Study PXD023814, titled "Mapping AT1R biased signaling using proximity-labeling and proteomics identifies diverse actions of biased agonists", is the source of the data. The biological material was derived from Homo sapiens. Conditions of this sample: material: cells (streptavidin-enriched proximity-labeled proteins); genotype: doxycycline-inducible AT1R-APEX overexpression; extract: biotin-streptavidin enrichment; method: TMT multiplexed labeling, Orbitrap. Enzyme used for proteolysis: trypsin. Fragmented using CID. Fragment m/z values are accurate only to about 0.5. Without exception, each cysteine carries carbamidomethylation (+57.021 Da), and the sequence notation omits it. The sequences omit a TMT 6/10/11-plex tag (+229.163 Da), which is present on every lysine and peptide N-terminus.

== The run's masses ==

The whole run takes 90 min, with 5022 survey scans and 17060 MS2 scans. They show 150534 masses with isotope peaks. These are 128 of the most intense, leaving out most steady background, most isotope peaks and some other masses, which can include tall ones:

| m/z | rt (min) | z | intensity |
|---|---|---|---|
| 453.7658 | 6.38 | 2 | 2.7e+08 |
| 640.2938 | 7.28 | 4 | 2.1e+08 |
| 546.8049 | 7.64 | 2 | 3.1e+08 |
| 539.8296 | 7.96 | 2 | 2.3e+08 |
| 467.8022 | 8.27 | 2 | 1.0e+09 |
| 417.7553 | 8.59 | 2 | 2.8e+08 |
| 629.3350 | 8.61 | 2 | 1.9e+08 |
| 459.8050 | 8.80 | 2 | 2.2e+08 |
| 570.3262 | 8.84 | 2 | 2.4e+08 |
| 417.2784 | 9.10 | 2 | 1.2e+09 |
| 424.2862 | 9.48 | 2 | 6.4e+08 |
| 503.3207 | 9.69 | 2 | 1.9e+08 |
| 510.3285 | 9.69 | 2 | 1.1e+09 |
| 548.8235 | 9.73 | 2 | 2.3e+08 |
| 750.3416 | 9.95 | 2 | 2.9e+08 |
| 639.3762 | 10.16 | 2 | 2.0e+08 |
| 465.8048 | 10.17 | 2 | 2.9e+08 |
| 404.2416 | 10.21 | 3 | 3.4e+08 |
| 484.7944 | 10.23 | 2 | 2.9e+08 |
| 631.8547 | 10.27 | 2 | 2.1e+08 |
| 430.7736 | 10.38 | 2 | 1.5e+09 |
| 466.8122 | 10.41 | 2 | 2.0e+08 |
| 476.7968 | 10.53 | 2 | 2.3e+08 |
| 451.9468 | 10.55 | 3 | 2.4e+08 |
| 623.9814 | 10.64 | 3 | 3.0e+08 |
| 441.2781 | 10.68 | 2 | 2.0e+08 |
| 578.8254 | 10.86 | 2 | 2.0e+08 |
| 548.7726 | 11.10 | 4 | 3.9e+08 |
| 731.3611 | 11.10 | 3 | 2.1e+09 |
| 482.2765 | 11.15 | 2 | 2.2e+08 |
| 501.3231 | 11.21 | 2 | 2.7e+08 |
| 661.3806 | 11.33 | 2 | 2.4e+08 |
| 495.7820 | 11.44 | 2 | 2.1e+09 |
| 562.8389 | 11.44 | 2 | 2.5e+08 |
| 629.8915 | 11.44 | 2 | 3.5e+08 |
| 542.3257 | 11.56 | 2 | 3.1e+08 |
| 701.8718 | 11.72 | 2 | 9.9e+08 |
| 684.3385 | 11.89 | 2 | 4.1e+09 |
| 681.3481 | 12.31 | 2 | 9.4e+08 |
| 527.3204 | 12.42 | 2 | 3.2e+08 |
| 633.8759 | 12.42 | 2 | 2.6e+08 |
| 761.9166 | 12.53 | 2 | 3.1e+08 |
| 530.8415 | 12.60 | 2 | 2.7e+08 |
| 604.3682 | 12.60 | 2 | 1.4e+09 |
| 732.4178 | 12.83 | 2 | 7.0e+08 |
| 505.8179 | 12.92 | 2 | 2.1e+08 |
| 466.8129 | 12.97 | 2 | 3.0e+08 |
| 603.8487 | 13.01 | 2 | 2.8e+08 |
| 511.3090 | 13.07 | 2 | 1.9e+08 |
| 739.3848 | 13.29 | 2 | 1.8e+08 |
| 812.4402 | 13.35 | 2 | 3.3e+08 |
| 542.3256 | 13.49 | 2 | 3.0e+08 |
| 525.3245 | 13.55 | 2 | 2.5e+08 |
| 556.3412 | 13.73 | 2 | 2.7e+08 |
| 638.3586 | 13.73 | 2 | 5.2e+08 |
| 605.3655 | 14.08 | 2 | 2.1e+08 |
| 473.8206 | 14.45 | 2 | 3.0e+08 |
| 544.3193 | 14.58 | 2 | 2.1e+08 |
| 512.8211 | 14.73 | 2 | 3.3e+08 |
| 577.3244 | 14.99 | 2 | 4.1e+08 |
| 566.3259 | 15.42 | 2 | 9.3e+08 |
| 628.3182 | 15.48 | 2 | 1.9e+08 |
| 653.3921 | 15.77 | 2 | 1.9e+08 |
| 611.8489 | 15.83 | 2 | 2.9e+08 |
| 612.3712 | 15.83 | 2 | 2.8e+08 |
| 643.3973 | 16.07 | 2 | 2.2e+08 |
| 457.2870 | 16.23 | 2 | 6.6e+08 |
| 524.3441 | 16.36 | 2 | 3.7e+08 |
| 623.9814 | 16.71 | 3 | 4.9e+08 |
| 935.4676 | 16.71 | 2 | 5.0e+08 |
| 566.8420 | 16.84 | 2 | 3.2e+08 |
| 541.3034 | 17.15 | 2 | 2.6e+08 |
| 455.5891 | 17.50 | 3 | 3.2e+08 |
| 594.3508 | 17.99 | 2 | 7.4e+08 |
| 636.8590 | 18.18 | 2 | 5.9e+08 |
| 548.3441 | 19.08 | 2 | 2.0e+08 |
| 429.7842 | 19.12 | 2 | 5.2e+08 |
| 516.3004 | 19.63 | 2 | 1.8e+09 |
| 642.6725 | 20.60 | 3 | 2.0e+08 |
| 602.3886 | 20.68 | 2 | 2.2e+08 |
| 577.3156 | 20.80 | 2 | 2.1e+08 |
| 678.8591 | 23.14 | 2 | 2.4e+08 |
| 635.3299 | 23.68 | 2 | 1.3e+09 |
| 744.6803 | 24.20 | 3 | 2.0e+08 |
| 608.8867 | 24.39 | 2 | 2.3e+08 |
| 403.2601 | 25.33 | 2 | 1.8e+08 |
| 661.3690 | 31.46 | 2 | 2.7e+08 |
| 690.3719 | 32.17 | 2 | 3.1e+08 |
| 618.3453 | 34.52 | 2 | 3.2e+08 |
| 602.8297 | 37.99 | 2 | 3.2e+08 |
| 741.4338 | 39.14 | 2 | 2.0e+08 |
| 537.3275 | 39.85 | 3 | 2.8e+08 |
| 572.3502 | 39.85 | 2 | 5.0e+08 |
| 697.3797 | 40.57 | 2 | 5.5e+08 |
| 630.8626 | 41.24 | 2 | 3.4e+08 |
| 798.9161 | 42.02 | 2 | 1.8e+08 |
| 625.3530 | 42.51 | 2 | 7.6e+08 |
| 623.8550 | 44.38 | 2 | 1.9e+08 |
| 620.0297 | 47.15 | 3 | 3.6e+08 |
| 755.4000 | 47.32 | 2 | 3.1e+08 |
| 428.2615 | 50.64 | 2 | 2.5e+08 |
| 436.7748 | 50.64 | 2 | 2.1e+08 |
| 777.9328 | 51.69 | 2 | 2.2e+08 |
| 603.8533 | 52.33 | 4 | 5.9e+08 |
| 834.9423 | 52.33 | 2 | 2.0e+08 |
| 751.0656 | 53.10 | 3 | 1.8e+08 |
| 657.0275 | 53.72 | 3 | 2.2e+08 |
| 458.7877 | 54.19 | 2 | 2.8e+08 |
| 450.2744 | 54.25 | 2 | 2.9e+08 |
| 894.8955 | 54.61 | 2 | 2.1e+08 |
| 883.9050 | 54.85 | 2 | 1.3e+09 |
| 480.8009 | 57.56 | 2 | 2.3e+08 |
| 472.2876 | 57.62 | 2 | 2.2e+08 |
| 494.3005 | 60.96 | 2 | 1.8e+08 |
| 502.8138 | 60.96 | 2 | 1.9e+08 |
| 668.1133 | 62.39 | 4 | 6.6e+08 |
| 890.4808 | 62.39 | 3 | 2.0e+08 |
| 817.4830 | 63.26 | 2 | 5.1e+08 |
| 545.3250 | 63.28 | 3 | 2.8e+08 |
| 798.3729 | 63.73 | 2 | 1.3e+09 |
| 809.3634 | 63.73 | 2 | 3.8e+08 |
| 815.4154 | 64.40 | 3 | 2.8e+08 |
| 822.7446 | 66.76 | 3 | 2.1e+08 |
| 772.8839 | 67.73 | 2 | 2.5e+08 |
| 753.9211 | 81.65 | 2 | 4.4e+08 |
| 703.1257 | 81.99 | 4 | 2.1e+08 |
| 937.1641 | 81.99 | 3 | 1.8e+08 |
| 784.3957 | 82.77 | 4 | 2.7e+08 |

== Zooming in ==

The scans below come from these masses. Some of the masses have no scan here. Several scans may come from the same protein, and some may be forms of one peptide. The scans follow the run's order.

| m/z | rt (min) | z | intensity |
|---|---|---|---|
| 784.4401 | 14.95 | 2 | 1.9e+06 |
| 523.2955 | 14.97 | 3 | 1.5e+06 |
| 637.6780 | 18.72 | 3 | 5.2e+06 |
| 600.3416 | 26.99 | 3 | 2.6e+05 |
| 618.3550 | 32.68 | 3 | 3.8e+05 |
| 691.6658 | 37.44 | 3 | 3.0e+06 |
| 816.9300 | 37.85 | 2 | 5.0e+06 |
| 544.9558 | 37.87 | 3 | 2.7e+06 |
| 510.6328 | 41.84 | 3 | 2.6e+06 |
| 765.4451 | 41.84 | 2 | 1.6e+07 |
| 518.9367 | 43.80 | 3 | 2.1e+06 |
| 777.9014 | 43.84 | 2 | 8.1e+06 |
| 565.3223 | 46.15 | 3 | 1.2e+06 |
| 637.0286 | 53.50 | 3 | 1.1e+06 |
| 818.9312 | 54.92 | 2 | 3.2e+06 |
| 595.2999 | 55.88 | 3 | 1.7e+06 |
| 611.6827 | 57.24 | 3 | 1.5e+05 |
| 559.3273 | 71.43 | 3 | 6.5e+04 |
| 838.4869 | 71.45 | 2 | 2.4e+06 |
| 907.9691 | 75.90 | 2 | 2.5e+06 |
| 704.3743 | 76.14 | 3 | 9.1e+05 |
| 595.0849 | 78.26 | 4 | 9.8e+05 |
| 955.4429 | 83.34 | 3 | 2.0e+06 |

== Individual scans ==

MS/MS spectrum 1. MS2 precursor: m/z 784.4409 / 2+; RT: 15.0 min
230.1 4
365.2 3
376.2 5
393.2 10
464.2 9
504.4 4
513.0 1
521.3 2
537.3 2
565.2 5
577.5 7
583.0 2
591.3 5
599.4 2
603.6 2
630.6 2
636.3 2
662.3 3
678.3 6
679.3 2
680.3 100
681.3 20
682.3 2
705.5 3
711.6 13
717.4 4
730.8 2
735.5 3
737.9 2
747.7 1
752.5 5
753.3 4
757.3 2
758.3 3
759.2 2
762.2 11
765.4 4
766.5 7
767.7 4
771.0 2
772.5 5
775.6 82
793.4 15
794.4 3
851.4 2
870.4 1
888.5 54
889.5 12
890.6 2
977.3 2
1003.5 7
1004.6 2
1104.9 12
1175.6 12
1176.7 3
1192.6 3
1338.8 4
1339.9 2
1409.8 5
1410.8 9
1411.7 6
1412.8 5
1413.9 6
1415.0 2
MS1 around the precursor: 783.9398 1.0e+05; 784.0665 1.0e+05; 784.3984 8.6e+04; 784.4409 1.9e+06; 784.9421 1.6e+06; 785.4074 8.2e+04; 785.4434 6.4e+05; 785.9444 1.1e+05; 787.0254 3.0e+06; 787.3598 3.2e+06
Annotation: y1 = 376.2 | y2 = 504.4 | y3 = 591.3 | y4 = 678.3 | y6 = 888.5 | y7 = 1003.5 | y9 = 1175.6 | b1 = 393.2 | b2 = 464.2 | b3 = 565.2 | b4 = 680.3 | b5 = 793.4 | b9 = 1192.6 | y5-NH3 = 758.3 | b4-H2O = 662.3 | a1 = 365.2 | a3 = 537.3 | a5 = 765.4 | p-H2O^2+ = 775.6 | y4 iso1 = 679.3 | b4 iso1 = 681.3 | b5 iso1 = 794.4 | y6 iso1 = 889.5 | y7 iso1 = 1004.6 | y9 iso1 = 1176.7
Peptide call: YATDIPSSQK [high]
From: Adenomatous polyposis coli protein (APC, P25054)

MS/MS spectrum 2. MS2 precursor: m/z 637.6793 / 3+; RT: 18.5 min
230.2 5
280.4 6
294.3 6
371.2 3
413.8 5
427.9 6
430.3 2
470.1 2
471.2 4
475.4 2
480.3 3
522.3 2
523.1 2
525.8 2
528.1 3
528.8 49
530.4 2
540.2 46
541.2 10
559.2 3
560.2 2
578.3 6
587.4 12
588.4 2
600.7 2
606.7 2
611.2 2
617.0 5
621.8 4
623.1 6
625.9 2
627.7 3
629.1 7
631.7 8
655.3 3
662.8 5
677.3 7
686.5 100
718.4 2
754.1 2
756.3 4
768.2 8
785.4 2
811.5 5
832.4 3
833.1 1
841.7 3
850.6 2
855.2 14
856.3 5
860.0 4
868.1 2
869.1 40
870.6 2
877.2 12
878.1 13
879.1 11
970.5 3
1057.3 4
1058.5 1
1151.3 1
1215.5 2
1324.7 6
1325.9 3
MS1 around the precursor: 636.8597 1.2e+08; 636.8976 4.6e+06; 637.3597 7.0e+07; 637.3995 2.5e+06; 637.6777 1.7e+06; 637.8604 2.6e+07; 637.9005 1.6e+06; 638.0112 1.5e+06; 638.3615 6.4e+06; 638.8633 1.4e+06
Annotation: y4 = 540.2 | y5 = 655.3 | y6 = 756.3 | y7 = 855.2 | y8 = 970.5 | y9 = 1057.3 | y12 = 1324.7 | y12^2+ = 662.8 | b1 = 587.4 | b1^2+ = 294.3 | b3^2+ = 371.2 | b6^2+ = 528.8 | b7^2+ = 578.3 | b8^2+ = 629.1 | b9^2+ = 686.5 | b11^2+ = 811.5 | b12^2+ = 869.1 | y4-H2O = 522.3 | b12-H2O^2+ = 860.0 | p-H2O^3+ = 631.7 | y4 iso1 = 541.2 | b1 iso1 = 588.4 | y7 iso1 = 856.3 | y9 iso1 = 1058.5 | y12 iso1 = 1325.9
Peptide call: KPGISDVTDYSDR [high]
From: Tyrosine-protein phosphatase non-receptor type 13 (PTPN13, Q12923)

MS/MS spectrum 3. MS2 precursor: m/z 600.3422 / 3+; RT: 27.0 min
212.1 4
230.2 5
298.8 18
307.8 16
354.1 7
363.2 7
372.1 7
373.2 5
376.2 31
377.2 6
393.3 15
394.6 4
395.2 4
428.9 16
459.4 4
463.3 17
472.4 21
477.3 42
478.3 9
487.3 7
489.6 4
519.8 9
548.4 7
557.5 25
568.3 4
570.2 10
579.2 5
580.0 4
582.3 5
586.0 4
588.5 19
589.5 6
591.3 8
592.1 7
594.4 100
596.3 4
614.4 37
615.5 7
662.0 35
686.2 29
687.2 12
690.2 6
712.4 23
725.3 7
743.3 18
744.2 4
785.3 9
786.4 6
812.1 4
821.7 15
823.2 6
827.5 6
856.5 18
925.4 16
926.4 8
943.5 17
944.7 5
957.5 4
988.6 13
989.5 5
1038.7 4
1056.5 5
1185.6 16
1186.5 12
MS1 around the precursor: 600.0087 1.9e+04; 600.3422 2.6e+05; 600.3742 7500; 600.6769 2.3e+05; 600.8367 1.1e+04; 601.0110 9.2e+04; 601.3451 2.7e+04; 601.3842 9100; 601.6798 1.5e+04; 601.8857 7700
Annotation: y1 = 376.2 | y2 = 477.3 | y3 = 614.4 | y3^2+ = 307.8 | y4 = 743.3 | y5 = 856.5 | y8^2+ = 557.5 | b4 = 686.2 | b5 = 785.3 | b5^2+ = 393.3 | b8 = 1056.5 | b9 = 1185.6 | b10^2+ = 662.0 | b11^2+ = 712.4 | y2-H2O = 459.4 | b8-H2O = 1038.7 | b8-H2O^2+ = 519.8 | b6^2+ or y5^2+ = 428.9 | b7-H2O^2+ or y6-H2O^2+ = 463.3 | y6^2+ or b7^2+ = 472.4 | y6 or b7 = 943.5 | p-H2O^3+ = 594.4 | y1 iso1 = 377.2 | y2 iso1 = 478.3 | y3 iso1 = 615.5 | b4 iso1 = 687.2 | y4 iso1 = 744.2 | b5 iso1 = 786.4 | b9 iso1 = 1186.5
Peptide call: NLNDVASLEHTK [high]
From: Ras-related protein Rab-34 (RAB34, Q9BZG1)

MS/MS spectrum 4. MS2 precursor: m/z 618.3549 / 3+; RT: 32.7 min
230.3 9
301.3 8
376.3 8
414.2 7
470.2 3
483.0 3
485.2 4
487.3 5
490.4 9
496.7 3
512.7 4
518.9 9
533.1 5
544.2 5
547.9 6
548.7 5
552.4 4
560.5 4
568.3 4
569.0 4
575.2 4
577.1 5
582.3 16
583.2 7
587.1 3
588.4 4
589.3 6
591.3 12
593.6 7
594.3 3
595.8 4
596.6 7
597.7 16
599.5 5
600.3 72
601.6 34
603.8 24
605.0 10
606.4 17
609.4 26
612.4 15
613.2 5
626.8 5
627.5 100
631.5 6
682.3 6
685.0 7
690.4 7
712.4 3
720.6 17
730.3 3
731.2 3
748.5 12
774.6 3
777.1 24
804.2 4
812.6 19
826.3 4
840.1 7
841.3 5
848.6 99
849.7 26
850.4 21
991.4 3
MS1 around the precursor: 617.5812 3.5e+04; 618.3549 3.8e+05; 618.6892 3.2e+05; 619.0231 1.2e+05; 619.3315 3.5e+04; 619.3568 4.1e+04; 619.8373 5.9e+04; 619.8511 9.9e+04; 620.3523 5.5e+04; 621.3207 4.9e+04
Annotation: no assignments
Peptide call: not identified

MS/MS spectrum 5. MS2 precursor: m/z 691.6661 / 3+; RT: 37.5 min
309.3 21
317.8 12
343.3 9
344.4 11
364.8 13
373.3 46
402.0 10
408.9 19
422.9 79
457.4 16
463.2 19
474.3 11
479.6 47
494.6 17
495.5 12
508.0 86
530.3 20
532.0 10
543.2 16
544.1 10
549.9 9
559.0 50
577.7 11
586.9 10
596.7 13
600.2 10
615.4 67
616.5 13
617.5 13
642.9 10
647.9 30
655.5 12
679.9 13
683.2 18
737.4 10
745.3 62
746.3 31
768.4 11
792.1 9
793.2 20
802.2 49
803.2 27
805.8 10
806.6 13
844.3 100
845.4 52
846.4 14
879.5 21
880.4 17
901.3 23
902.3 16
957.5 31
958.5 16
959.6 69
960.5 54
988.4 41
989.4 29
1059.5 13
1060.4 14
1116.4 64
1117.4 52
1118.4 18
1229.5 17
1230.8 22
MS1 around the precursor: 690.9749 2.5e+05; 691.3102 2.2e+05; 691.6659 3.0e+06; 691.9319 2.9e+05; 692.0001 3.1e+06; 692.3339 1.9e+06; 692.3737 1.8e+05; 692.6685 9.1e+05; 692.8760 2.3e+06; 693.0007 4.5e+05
Annotation: y3 = 463.2 | y4 = 600.2 | y6 = 802.2 | y7 = 901.3 | y8 = 988.4 | y8^2+ = 494.6 | y9 = 1059.5 | y9^2+ = 530.3 | y10 = 1116.4 | y10^2+ = 559.0 | y11 = 1229.5 | y11^2+ = 615.4 | b1 = 343.3 | b2 = 457.4 | b4 = 745.3 | b5 = 844.3 | b6 = 957.5 | b8^2+ = 543.2 | b9^2+ = 586.9 | b12^2+ = 737.4 | b13^2+ = 805.8 | b14^2+ = 879.5 | b15^2+ = 959.6 | y15^3+ or b9-H2O^2+ = 577.7 | b4 iso1 = 746.3 | y6 iso1 = 803.2 | b5 iso1 = 845.4 | y7 iso1 = 902.3 | b6 iso1 = 958.5 | y8 iso1 = 989.4 | y10 iso1 = 1117.4
Peptide call: LNCQVIGASVDSHFCH [high]
From: Peroxiredoxin-1 (PRDX1, Q06830)

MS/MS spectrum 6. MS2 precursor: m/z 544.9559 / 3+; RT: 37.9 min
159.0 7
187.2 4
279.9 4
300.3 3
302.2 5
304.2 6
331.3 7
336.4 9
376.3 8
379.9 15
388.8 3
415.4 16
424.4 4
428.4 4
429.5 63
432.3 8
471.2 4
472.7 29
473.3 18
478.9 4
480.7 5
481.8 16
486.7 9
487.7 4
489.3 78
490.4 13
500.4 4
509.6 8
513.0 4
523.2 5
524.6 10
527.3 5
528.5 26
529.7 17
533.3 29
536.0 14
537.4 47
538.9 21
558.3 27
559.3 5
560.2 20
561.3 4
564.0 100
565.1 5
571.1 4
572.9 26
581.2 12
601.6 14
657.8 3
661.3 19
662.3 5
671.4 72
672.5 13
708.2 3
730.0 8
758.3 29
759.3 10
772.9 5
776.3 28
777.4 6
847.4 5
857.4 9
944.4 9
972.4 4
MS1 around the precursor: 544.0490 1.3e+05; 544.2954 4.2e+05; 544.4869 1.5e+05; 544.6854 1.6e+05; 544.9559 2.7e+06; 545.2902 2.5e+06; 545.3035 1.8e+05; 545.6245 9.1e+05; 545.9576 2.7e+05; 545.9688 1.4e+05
Annotation: y2 = 304.2 | y3 = 432.3 | y4 = 489.3 | y5 = 560.2 | y6 = 661.3 | y6^2+ = 331.3 | y7 = 776.3 | y7^2+ = 388.8 | y8^2+ = 481.8 | b3 = 558.3 | b4 = 671.4 | b4^2+ = 336.4 | b5 = 857.4 | b5^2+ = 429.5 | b6 = 972.4 | b6^2+ = 486.7 | b7^2+ = 537.4 | b8^2+ = 572.9 | b9^2+ = 601.6 | b11^2+ = 730.0 | y4-H2O = 471.2 | y7-H2O = 758.3 | y7-H2O^2+ = 379.9 | y8-H2O = 944.4 | y8-H2O^2+ = 472.7 | b7-H2O^2+ = 528.5 | b8-H2O^2+ = 564.0 | imm(W) = 159.0 | y4 iso1 = 490.4 | b3 iso1 = 559.3 | y5 iso1 = 561.3 | y6 iso1 = 662.3 | b4 iso1 = 672.5 | y7-H2O iso1 = 759.3 | y7 iso1 = 777.4
Peptide call: SLQLWDTAGQER [high]
From: Ras-related protein Rab-34 (RAB34, Q9BZG1)

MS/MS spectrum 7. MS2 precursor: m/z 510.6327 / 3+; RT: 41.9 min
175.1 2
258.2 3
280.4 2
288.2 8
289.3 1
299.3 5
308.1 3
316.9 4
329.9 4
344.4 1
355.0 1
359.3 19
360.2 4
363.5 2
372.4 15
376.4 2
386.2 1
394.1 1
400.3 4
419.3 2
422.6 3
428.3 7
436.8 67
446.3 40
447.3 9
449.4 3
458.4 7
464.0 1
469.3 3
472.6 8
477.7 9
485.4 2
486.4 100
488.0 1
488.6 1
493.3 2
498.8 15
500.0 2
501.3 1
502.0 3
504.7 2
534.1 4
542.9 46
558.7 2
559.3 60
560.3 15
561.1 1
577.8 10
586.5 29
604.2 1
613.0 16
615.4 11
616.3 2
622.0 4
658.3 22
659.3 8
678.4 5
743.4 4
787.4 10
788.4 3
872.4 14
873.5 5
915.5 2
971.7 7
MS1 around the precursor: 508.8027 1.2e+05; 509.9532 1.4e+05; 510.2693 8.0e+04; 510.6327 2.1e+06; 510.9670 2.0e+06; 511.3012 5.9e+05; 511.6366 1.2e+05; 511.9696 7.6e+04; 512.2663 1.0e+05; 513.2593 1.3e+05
Annotation: y1 = 175.1 | y2 = 288.2 | y3 = 359.3 | y4 = 446.3 | y5 = 559.3 | y6 = 658.3 | y6^2+ = 329.9 | y7 = 787.4 | y8 = 915.5 | y8^2+ = 458.4 | b2 = 400.3 | b4 = 615.4 | b5 = 743.4 | b6 = 872.4 | b6^2+ = 436.8 | b7^2+ = 486.4 | b8^2+ = 542.9 | b9^2+ = 586.5 | b10^2+ = 622.0 | b11^2+ = 678.4 | b3-H2O = 469.3 | b10-H2O^2+ = 613.0 | b5^2+ or a2 = 372.4 | b9-H2O^2+ or b9-NH3^2+ = 577.8 | y3 iso1 = 360.2 | y4 iso1 = 447.3 | y5 iso1 = 560.3 | b4 iso1 = 616.3 | y6 iso1 = 659.3 | y7 iso1 = 788.4 | b6 iso1 = 873.5
Peptide call: GLSQQEVISALR [high]
From: Tyrosine-protein phosphatase non-receptor type 13 (PTPN13, Q12923)

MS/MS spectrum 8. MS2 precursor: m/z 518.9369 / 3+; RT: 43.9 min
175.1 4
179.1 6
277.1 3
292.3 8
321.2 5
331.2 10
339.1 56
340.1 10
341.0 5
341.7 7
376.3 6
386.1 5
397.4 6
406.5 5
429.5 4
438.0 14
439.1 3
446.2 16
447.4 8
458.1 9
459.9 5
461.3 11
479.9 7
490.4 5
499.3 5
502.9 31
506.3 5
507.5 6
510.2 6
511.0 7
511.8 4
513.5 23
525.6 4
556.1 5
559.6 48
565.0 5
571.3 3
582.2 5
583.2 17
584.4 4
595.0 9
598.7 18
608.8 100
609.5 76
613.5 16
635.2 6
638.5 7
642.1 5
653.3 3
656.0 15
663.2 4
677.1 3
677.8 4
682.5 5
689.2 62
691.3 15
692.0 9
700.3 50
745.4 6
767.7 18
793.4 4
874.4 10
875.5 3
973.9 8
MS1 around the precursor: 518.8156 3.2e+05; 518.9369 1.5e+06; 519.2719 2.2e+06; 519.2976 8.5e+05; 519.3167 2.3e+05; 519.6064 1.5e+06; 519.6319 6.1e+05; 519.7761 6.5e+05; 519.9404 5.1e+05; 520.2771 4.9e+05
Annotation: y1 = 179.1 | y2 = 339.1 | y3 = 438.0 | b5 = 793.4 | b5^2+ = 397.4 | b6^2+ = 446.2 | b7^2+ = 502.9 | b8^2+ = 559.6 | b9^2+ = 608.8 | b10^2+ = 689.2 | y3 iso1 = 439.1
Peptide call: AHEILPNLVCC [high]
From: T-complex protein 1 subunit theta (CCT8, P50990)

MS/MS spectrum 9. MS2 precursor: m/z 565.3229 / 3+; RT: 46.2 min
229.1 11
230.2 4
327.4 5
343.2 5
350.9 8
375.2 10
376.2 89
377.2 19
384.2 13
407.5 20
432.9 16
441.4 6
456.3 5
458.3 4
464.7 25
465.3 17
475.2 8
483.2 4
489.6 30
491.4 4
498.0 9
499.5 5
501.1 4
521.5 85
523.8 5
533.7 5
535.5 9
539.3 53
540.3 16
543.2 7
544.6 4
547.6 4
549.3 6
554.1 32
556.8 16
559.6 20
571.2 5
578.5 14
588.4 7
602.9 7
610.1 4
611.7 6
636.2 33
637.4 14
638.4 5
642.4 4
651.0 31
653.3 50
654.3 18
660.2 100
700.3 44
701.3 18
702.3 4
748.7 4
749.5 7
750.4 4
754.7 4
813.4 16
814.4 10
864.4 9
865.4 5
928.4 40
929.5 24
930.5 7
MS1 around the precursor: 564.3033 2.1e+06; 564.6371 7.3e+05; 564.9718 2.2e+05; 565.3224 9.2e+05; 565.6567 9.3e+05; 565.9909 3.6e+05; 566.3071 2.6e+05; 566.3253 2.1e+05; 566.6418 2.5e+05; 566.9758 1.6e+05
Annotation: y1 = 376.2 | y2 = 539.3 | y3 = 653.3 | y5^2+ = 441.4 | y6^2+ = 498.0 | b2 = 458.3 | b3 = 571.2 | b4 = 700.3 | b5 = 813.4 | b5^2+ = 407.5 | b6 = 928.4 | b6^2+ = 464.7 | b7^2+ = 521.5 | b8^2+ = 578.5 | b9^2+ = 660.2 | y5-NH3 = 864.4 | b9-H2O^2+ = 651.0 | p-H2O^3+ = 559.6 | y1 iso1 = 377.2 | y2 iso1 = 540.3 | y3 iso1 = 654.3 | b4 iso1 = 701.3 | b5 iso1 = 814.4 | y5-NH3 iso1 = 865.4 | b6 iso1 = 929.5
Peptide call: NNLEIDLNYK [high]
From: Rho-associated protein kinase 1 (ROCK1, Q13464)

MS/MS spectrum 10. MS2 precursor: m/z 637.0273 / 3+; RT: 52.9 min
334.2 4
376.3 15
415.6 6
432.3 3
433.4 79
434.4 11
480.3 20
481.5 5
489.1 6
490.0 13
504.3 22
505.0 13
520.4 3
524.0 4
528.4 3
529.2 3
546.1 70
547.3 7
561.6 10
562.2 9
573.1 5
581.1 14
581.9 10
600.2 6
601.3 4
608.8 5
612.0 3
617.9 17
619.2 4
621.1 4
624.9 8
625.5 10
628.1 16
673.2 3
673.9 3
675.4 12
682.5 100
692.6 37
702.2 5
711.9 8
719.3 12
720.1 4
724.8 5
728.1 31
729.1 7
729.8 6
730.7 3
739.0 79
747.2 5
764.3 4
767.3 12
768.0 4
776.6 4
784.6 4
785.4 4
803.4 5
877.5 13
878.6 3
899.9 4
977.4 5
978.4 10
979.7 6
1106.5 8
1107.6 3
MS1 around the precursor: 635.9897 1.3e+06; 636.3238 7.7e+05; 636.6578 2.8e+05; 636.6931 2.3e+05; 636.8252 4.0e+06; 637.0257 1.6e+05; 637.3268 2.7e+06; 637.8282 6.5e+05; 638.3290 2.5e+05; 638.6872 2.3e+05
Annotation: y1 = 376.3 | y2 = 433.4 | y3 = 546.1 | y4 = 675.4 | y5 = 803.4 | y10^2+ = 719.3 | b4 = 764.3 | b5 = 877.5 | b6 = 978.4 | b6^2+ = 490.0 | b7 = 1106.5 | b8^2+ = 617.9 | b9^2+ = 682.5 | b10^2+ = 739.0 | b11^2+ = 767.3 | y3-H2O = 528.4 | y2 iso1 = 434.4 | b5 iso1 = 878.6 | b7 iso1 = 1107.6
Peptide call: LEEYLTQQEIGK [high]
From: Ankyrin repeat and LEM domain-containing protein 2 (ANKLE2, Q86XL3)

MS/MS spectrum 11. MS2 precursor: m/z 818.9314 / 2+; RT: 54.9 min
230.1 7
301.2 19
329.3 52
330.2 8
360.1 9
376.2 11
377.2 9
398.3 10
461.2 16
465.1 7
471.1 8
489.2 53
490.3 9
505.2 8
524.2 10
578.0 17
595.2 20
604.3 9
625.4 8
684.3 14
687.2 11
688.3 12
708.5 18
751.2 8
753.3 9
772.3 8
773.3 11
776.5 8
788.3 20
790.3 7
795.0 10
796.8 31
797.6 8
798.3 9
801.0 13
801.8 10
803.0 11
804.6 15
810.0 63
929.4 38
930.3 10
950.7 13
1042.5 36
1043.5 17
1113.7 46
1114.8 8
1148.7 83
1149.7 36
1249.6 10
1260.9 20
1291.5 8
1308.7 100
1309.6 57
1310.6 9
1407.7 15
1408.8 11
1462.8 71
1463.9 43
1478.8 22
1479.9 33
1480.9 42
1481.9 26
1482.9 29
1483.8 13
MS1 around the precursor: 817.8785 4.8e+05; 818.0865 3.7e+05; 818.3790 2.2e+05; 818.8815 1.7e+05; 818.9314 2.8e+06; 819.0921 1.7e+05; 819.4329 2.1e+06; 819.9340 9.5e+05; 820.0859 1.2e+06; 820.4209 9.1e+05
Annotation: y4 = 524.2 | y5 = 595.2 | y6 = 708.5 | y8 = 950.7 | y10 = 1148.7 | y11 = 1308.7 | b1 = 329.3 | b2 = 489.2 | b4 = 687.2 | b6 = 929.4 | b7 = 1042.5 | b8 = 1113.7 | b9 = 1260.9 | b11 = 1462.8 | y3-NH3 = 360.1 | y11-NH3 = 1291.5 | b2-H2O = 471.1 | b5-H2O = 798.3 | a1 = 301.2 | a2 = 461.2 | p-H2O^2+ = 810.0 | b2 iso1 = 490.3 | b6 iso1 = 930.3 | b7 iso1 = 1043.5 | b8 iso1 = 1114.8 | y10 iso1 = 1149.7 | y11 iso1 = 1309.6 | b11 iso1 = 1463.9
Peptide call: VCPTEIIAFSDR [high]
From: Peroxiredoxin-1 (PRDX1, Q06830)

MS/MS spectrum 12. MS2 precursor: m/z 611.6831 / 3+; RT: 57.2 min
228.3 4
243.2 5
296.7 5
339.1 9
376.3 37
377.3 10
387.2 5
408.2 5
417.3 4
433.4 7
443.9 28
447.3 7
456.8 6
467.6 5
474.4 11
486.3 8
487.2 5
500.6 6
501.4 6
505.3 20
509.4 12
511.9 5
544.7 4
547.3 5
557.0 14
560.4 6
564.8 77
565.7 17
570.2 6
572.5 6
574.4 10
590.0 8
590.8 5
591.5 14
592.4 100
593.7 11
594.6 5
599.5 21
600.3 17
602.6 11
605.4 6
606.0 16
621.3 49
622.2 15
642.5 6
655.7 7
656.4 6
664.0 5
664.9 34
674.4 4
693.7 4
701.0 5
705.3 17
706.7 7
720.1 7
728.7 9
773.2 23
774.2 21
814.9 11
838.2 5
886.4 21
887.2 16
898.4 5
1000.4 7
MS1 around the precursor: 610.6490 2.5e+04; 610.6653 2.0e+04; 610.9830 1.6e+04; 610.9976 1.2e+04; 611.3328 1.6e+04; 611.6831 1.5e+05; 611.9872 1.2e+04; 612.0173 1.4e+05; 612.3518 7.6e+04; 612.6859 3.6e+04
Annotation: y1 = 376.3 | y2 = 505.3 | y3 = 592.4 | y4 = 705.3 | y6^2+ = 474.4 | b4 = 674.4 | b5 = 773.2 | b6 = 886.4 | b6^2+ = 443.9 | b7 = 1000.4 | b8^2+ = 564.8 | b9^2+ = 621.3 | b10^2+ = 664.9 | y3-H2O = 574.4 | y1 iso1 = 377.3
Peptide call: DTIDVLNQISEK [high]
From: Centrosome-associated protein 350 (CEP350, Q5VT06)

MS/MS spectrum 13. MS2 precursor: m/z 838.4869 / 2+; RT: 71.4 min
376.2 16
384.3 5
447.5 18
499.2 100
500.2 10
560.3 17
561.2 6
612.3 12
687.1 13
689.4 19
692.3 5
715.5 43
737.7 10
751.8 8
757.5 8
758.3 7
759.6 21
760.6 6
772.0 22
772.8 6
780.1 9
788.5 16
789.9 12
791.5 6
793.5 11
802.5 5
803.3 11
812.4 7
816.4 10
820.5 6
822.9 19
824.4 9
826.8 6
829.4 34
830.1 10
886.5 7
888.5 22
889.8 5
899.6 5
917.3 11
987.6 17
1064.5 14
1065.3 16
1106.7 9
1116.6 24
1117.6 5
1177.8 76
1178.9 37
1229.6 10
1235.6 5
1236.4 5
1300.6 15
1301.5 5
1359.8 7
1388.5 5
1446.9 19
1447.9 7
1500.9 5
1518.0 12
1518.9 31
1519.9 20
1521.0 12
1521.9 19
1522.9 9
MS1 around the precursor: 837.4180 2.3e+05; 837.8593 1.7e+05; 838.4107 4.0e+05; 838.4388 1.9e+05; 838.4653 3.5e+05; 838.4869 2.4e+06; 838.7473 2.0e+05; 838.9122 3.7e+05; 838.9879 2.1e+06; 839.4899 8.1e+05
Annotation: y1 = 376.2 | y2 = 447.5 | y3 = 560.3 | y4 = 689.4 | y5 = 788.5 | y6 = 917.3 | y7 = 1064.5 | y8 = 1177.8 | b2 = 384.3 | b3 = 499.2 | b4 = 612.3 | b5 = 759.6 | b6 = 888.5 | b7 = 987.6 | b8 = 1116.6 | b9 = 1229.6 | b10 = 1300.6 | y6-H2O = 899.6 | p-H2O^2+ = 829.4 | b3 iso1 = 500.2 | y3 iso1 = 561.2 | b5 iso1 = 760.6 | b8 iso1 = 1117.6 | y8 iso1 = 1178.9 | b10 iso1 = 1301.5
Peptide call: PGDIFEVELAK [high]
From: Tyrosine-protein phosphatase non-receptor type 13 (PTPN13, Q12923)

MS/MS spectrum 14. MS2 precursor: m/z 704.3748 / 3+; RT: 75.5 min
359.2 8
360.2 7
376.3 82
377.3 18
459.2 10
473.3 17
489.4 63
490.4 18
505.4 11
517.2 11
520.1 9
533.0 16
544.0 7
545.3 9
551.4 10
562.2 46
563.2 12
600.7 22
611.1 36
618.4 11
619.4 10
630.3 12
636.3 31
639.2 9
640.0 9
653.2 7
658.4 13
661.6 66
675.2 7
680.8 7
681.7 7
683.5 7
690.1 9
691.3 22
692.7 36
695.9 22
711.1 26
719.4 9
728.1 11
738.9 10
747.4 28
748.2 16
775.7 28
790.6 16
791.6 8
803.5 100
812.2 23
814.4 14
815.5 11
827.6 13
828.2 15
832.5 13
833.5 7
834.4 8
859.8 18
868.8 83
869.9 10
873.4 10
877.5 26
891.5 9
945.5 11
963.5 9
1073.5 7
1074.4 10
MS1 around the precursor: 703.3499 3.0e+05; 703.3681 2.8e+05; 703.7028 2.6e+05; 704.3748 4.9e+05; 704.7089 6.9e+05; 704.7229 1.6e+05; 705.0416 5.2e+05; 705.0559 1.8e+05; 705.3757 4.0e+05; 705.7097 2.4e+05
Annotation: y1 = 376.3 | y2 = 505.4 | y3 = 562.2 | y4 = 691.3 | y5 = 790.6 | b3 = 517.2 | b4 = 630.3 | b6 = 832.5 | b7 = 963.5 | b8^2+ = 533.0 | b10^2+ = 661.6 | b11^2+ = 711.1 | b12^2+ = 775.7 | b14^2+ = 868.8 | y1-NH3 = 359.2 | y3-NH3 = 545.3 | b5-H2O = 683.5 | b6-H2O = 814.4 | a3 = 489.4 | y1 iso1 = 377.3 | y3 iso1 = 563.2 | y5 iso1 = 791.6 | b6 iso1 = 833.5
Peptide call: STVIAMMTQEVEGEK [high]
From: Tyrosine-protein phosphatase non-receptor type 13 (PTPN13, Q12923)

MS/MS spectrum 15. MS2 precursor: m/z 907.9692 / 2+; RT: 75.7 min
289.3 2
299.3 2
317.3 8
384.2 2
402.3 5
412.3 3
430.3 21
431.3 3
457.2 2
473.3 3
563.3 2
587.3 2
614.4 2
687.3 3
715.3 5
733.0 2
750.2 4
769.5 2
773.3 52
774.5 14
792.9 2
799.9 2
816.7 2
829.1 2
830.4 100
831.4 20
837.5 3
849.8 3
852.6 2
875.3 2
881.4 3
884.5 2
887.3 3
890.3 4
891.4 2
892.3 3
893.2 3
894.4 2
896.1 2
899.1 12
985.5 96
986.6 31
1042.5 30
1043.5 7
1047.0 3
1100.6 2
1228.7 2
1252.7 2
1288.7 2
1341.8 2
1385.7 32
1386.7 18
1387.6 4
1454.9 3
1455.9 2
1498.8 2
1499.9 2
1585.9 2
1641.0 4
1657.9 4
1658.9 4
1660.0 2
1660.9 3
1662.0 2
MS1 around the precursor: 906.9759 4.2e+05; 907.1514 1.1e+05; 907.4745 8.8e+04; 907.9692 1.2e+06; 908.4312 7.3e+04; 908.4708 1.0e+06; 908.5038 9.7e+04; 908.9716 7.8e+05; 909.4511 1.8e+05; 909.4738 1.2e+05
Annotation: y5 = 587.3 | y6 = 773.3 | y8 = 985.5 | y9 = 1100.6 | y11 = 1288.7 | y12 = 1385.7 | y13 = 1498.8 | b1 = 317.3 | b2 = 430.3 | b5 = 715.3 | b6 = 830.4 | b8 = 1042.5 | b9 = 1228.7 | b10 = 1341.8 | b11 = 1454.9 | b13 = 1641.0 | y4-NH3 = 457.2 | b2-H2O = 412.3 | a1 = 289.3 | a2 = 402.3 | a5 = 687.3 | p-H2O^2+ = 899.1 | b2 iso1 = 431.3 | y6 iso1 = 774.5 | b6 iso1 = 831.4 | y8 iso1 = 986.6 | b8 iso1 = 1043.5 | y12 iso1 = 1386.7 | b11 iso1 = 1455.9 | y13 iso1 = 1499.9
Peptide call: SLPGMDPDWLIGER [high]
From: Endophilin-B2 (SH3GLB2, Q9NR46)

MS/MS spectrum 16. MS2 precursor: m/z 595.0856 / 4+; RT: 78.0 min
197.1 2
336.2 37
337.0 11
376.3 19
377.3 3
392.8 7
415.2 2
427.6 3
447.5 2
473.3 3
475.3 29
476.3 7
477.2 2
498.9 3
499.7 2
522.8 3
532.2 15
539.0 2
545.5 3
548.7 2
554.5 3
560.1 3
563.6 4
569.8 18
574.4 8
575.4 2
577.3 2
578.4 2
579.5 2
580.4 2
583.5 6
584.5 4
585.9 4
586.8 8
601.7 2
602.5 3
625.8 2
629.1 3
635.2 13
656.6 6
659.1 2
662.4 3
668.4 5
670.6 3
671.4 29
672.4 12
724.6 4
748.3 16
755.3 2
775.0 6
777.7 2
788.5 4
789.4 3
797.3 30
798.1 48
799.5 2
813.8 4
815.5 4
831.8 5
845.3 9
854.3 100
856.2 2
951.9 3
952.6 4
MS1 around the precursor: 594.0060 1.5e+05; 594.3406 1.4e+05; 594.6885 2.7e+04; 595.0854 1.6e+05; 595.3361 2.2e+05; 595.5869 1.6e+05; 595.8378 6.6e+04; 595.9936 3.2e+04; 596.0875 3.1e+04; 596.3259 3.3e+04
Annotation: no assignments
Peptide call: no reliable match

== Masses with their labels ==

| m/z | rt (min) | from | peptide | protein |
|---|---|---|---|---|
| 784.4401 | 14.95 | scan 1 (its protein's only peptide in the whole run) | YATDIPSSQK | APC (rests on one peptide) |
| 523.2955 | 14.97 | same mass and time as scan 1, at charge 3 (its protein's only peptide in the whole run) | YATDIPSSQK | APC (rests on one peptide) |
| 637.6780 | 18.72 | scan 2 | KPGISDVTDYSDR | PTPN13 |
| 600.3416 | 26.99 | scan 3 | NLNDVASLEHTK | RAB34 |
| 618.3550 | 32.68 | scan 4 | not assigned | - |
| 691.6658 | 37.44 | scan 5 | LNCQVIGASVDSHFCH | PRDX1 |
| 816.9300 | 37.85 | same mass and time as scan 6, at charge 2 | SLQLWDTAGQER | RAB34 |
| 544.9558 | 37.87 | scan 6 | SLQLWDTAGQER | RAB34 |
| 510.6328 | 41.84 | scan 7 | GLSQQEVISALR | PTPN13 |
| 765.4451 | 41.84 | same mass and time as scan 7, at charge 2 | GLSQQEVISALR | PTPN13 |
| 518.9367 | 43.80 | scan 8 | AHEILPNLVCC | CCT8 |
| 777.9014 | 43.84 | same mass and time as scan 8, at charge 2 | AHEILPNLVCC | CCT8 |
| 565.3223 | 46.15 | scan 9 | NNLEIDLNYK | ROCK1 |
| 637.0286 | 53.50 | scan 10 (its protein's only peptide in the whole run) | LEEYLTQQEIGK | ANKLE2 (rests on one peptide) |
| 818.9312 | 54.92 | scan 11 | VCPTEIIAFSDR | PRDX1 |
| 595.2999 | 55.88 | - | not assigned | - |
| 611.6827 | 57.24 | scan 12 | DTIDVLNQISEK | CEP350 |
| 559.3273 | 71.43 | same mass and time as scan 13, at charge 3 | PGDIFEVELAK | PTPN13 |
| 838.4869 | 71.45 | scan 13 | PGDIFEVELAK | PTPN13 |
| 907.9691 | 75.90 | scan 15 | SLPGMDPDWLIGER | SH3GLB2 |
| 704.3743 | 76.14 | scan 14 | STVIAMMTQEVEGEK | PTPN13 |
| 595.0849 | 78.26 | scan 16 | not assigned | - |
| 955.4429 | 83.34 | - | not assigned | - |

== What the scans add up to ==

- Scans 2, 7, 13 and 14: 4 peptides of Tyrosine-protein phosphatase non-receptor type 13 (PTPN13, Q12923). These scans cover residues 1306-1318, 1363-1373, 1564-1575 and 2302-2316 of its 2485 residues.
- Scans 3 and 6: 2 peptides of Ras-related protein Rab-34 (RAB34, Q9BZG1). These scans cover residues 102-113 and 133-144 of its 259 residues.
- Scans 5 and 11: 2 peptides of Peroxiredoxin-1 (PRDX1, Q06830). These scans cover residues 51-62 and 69-84 of its 199 residues.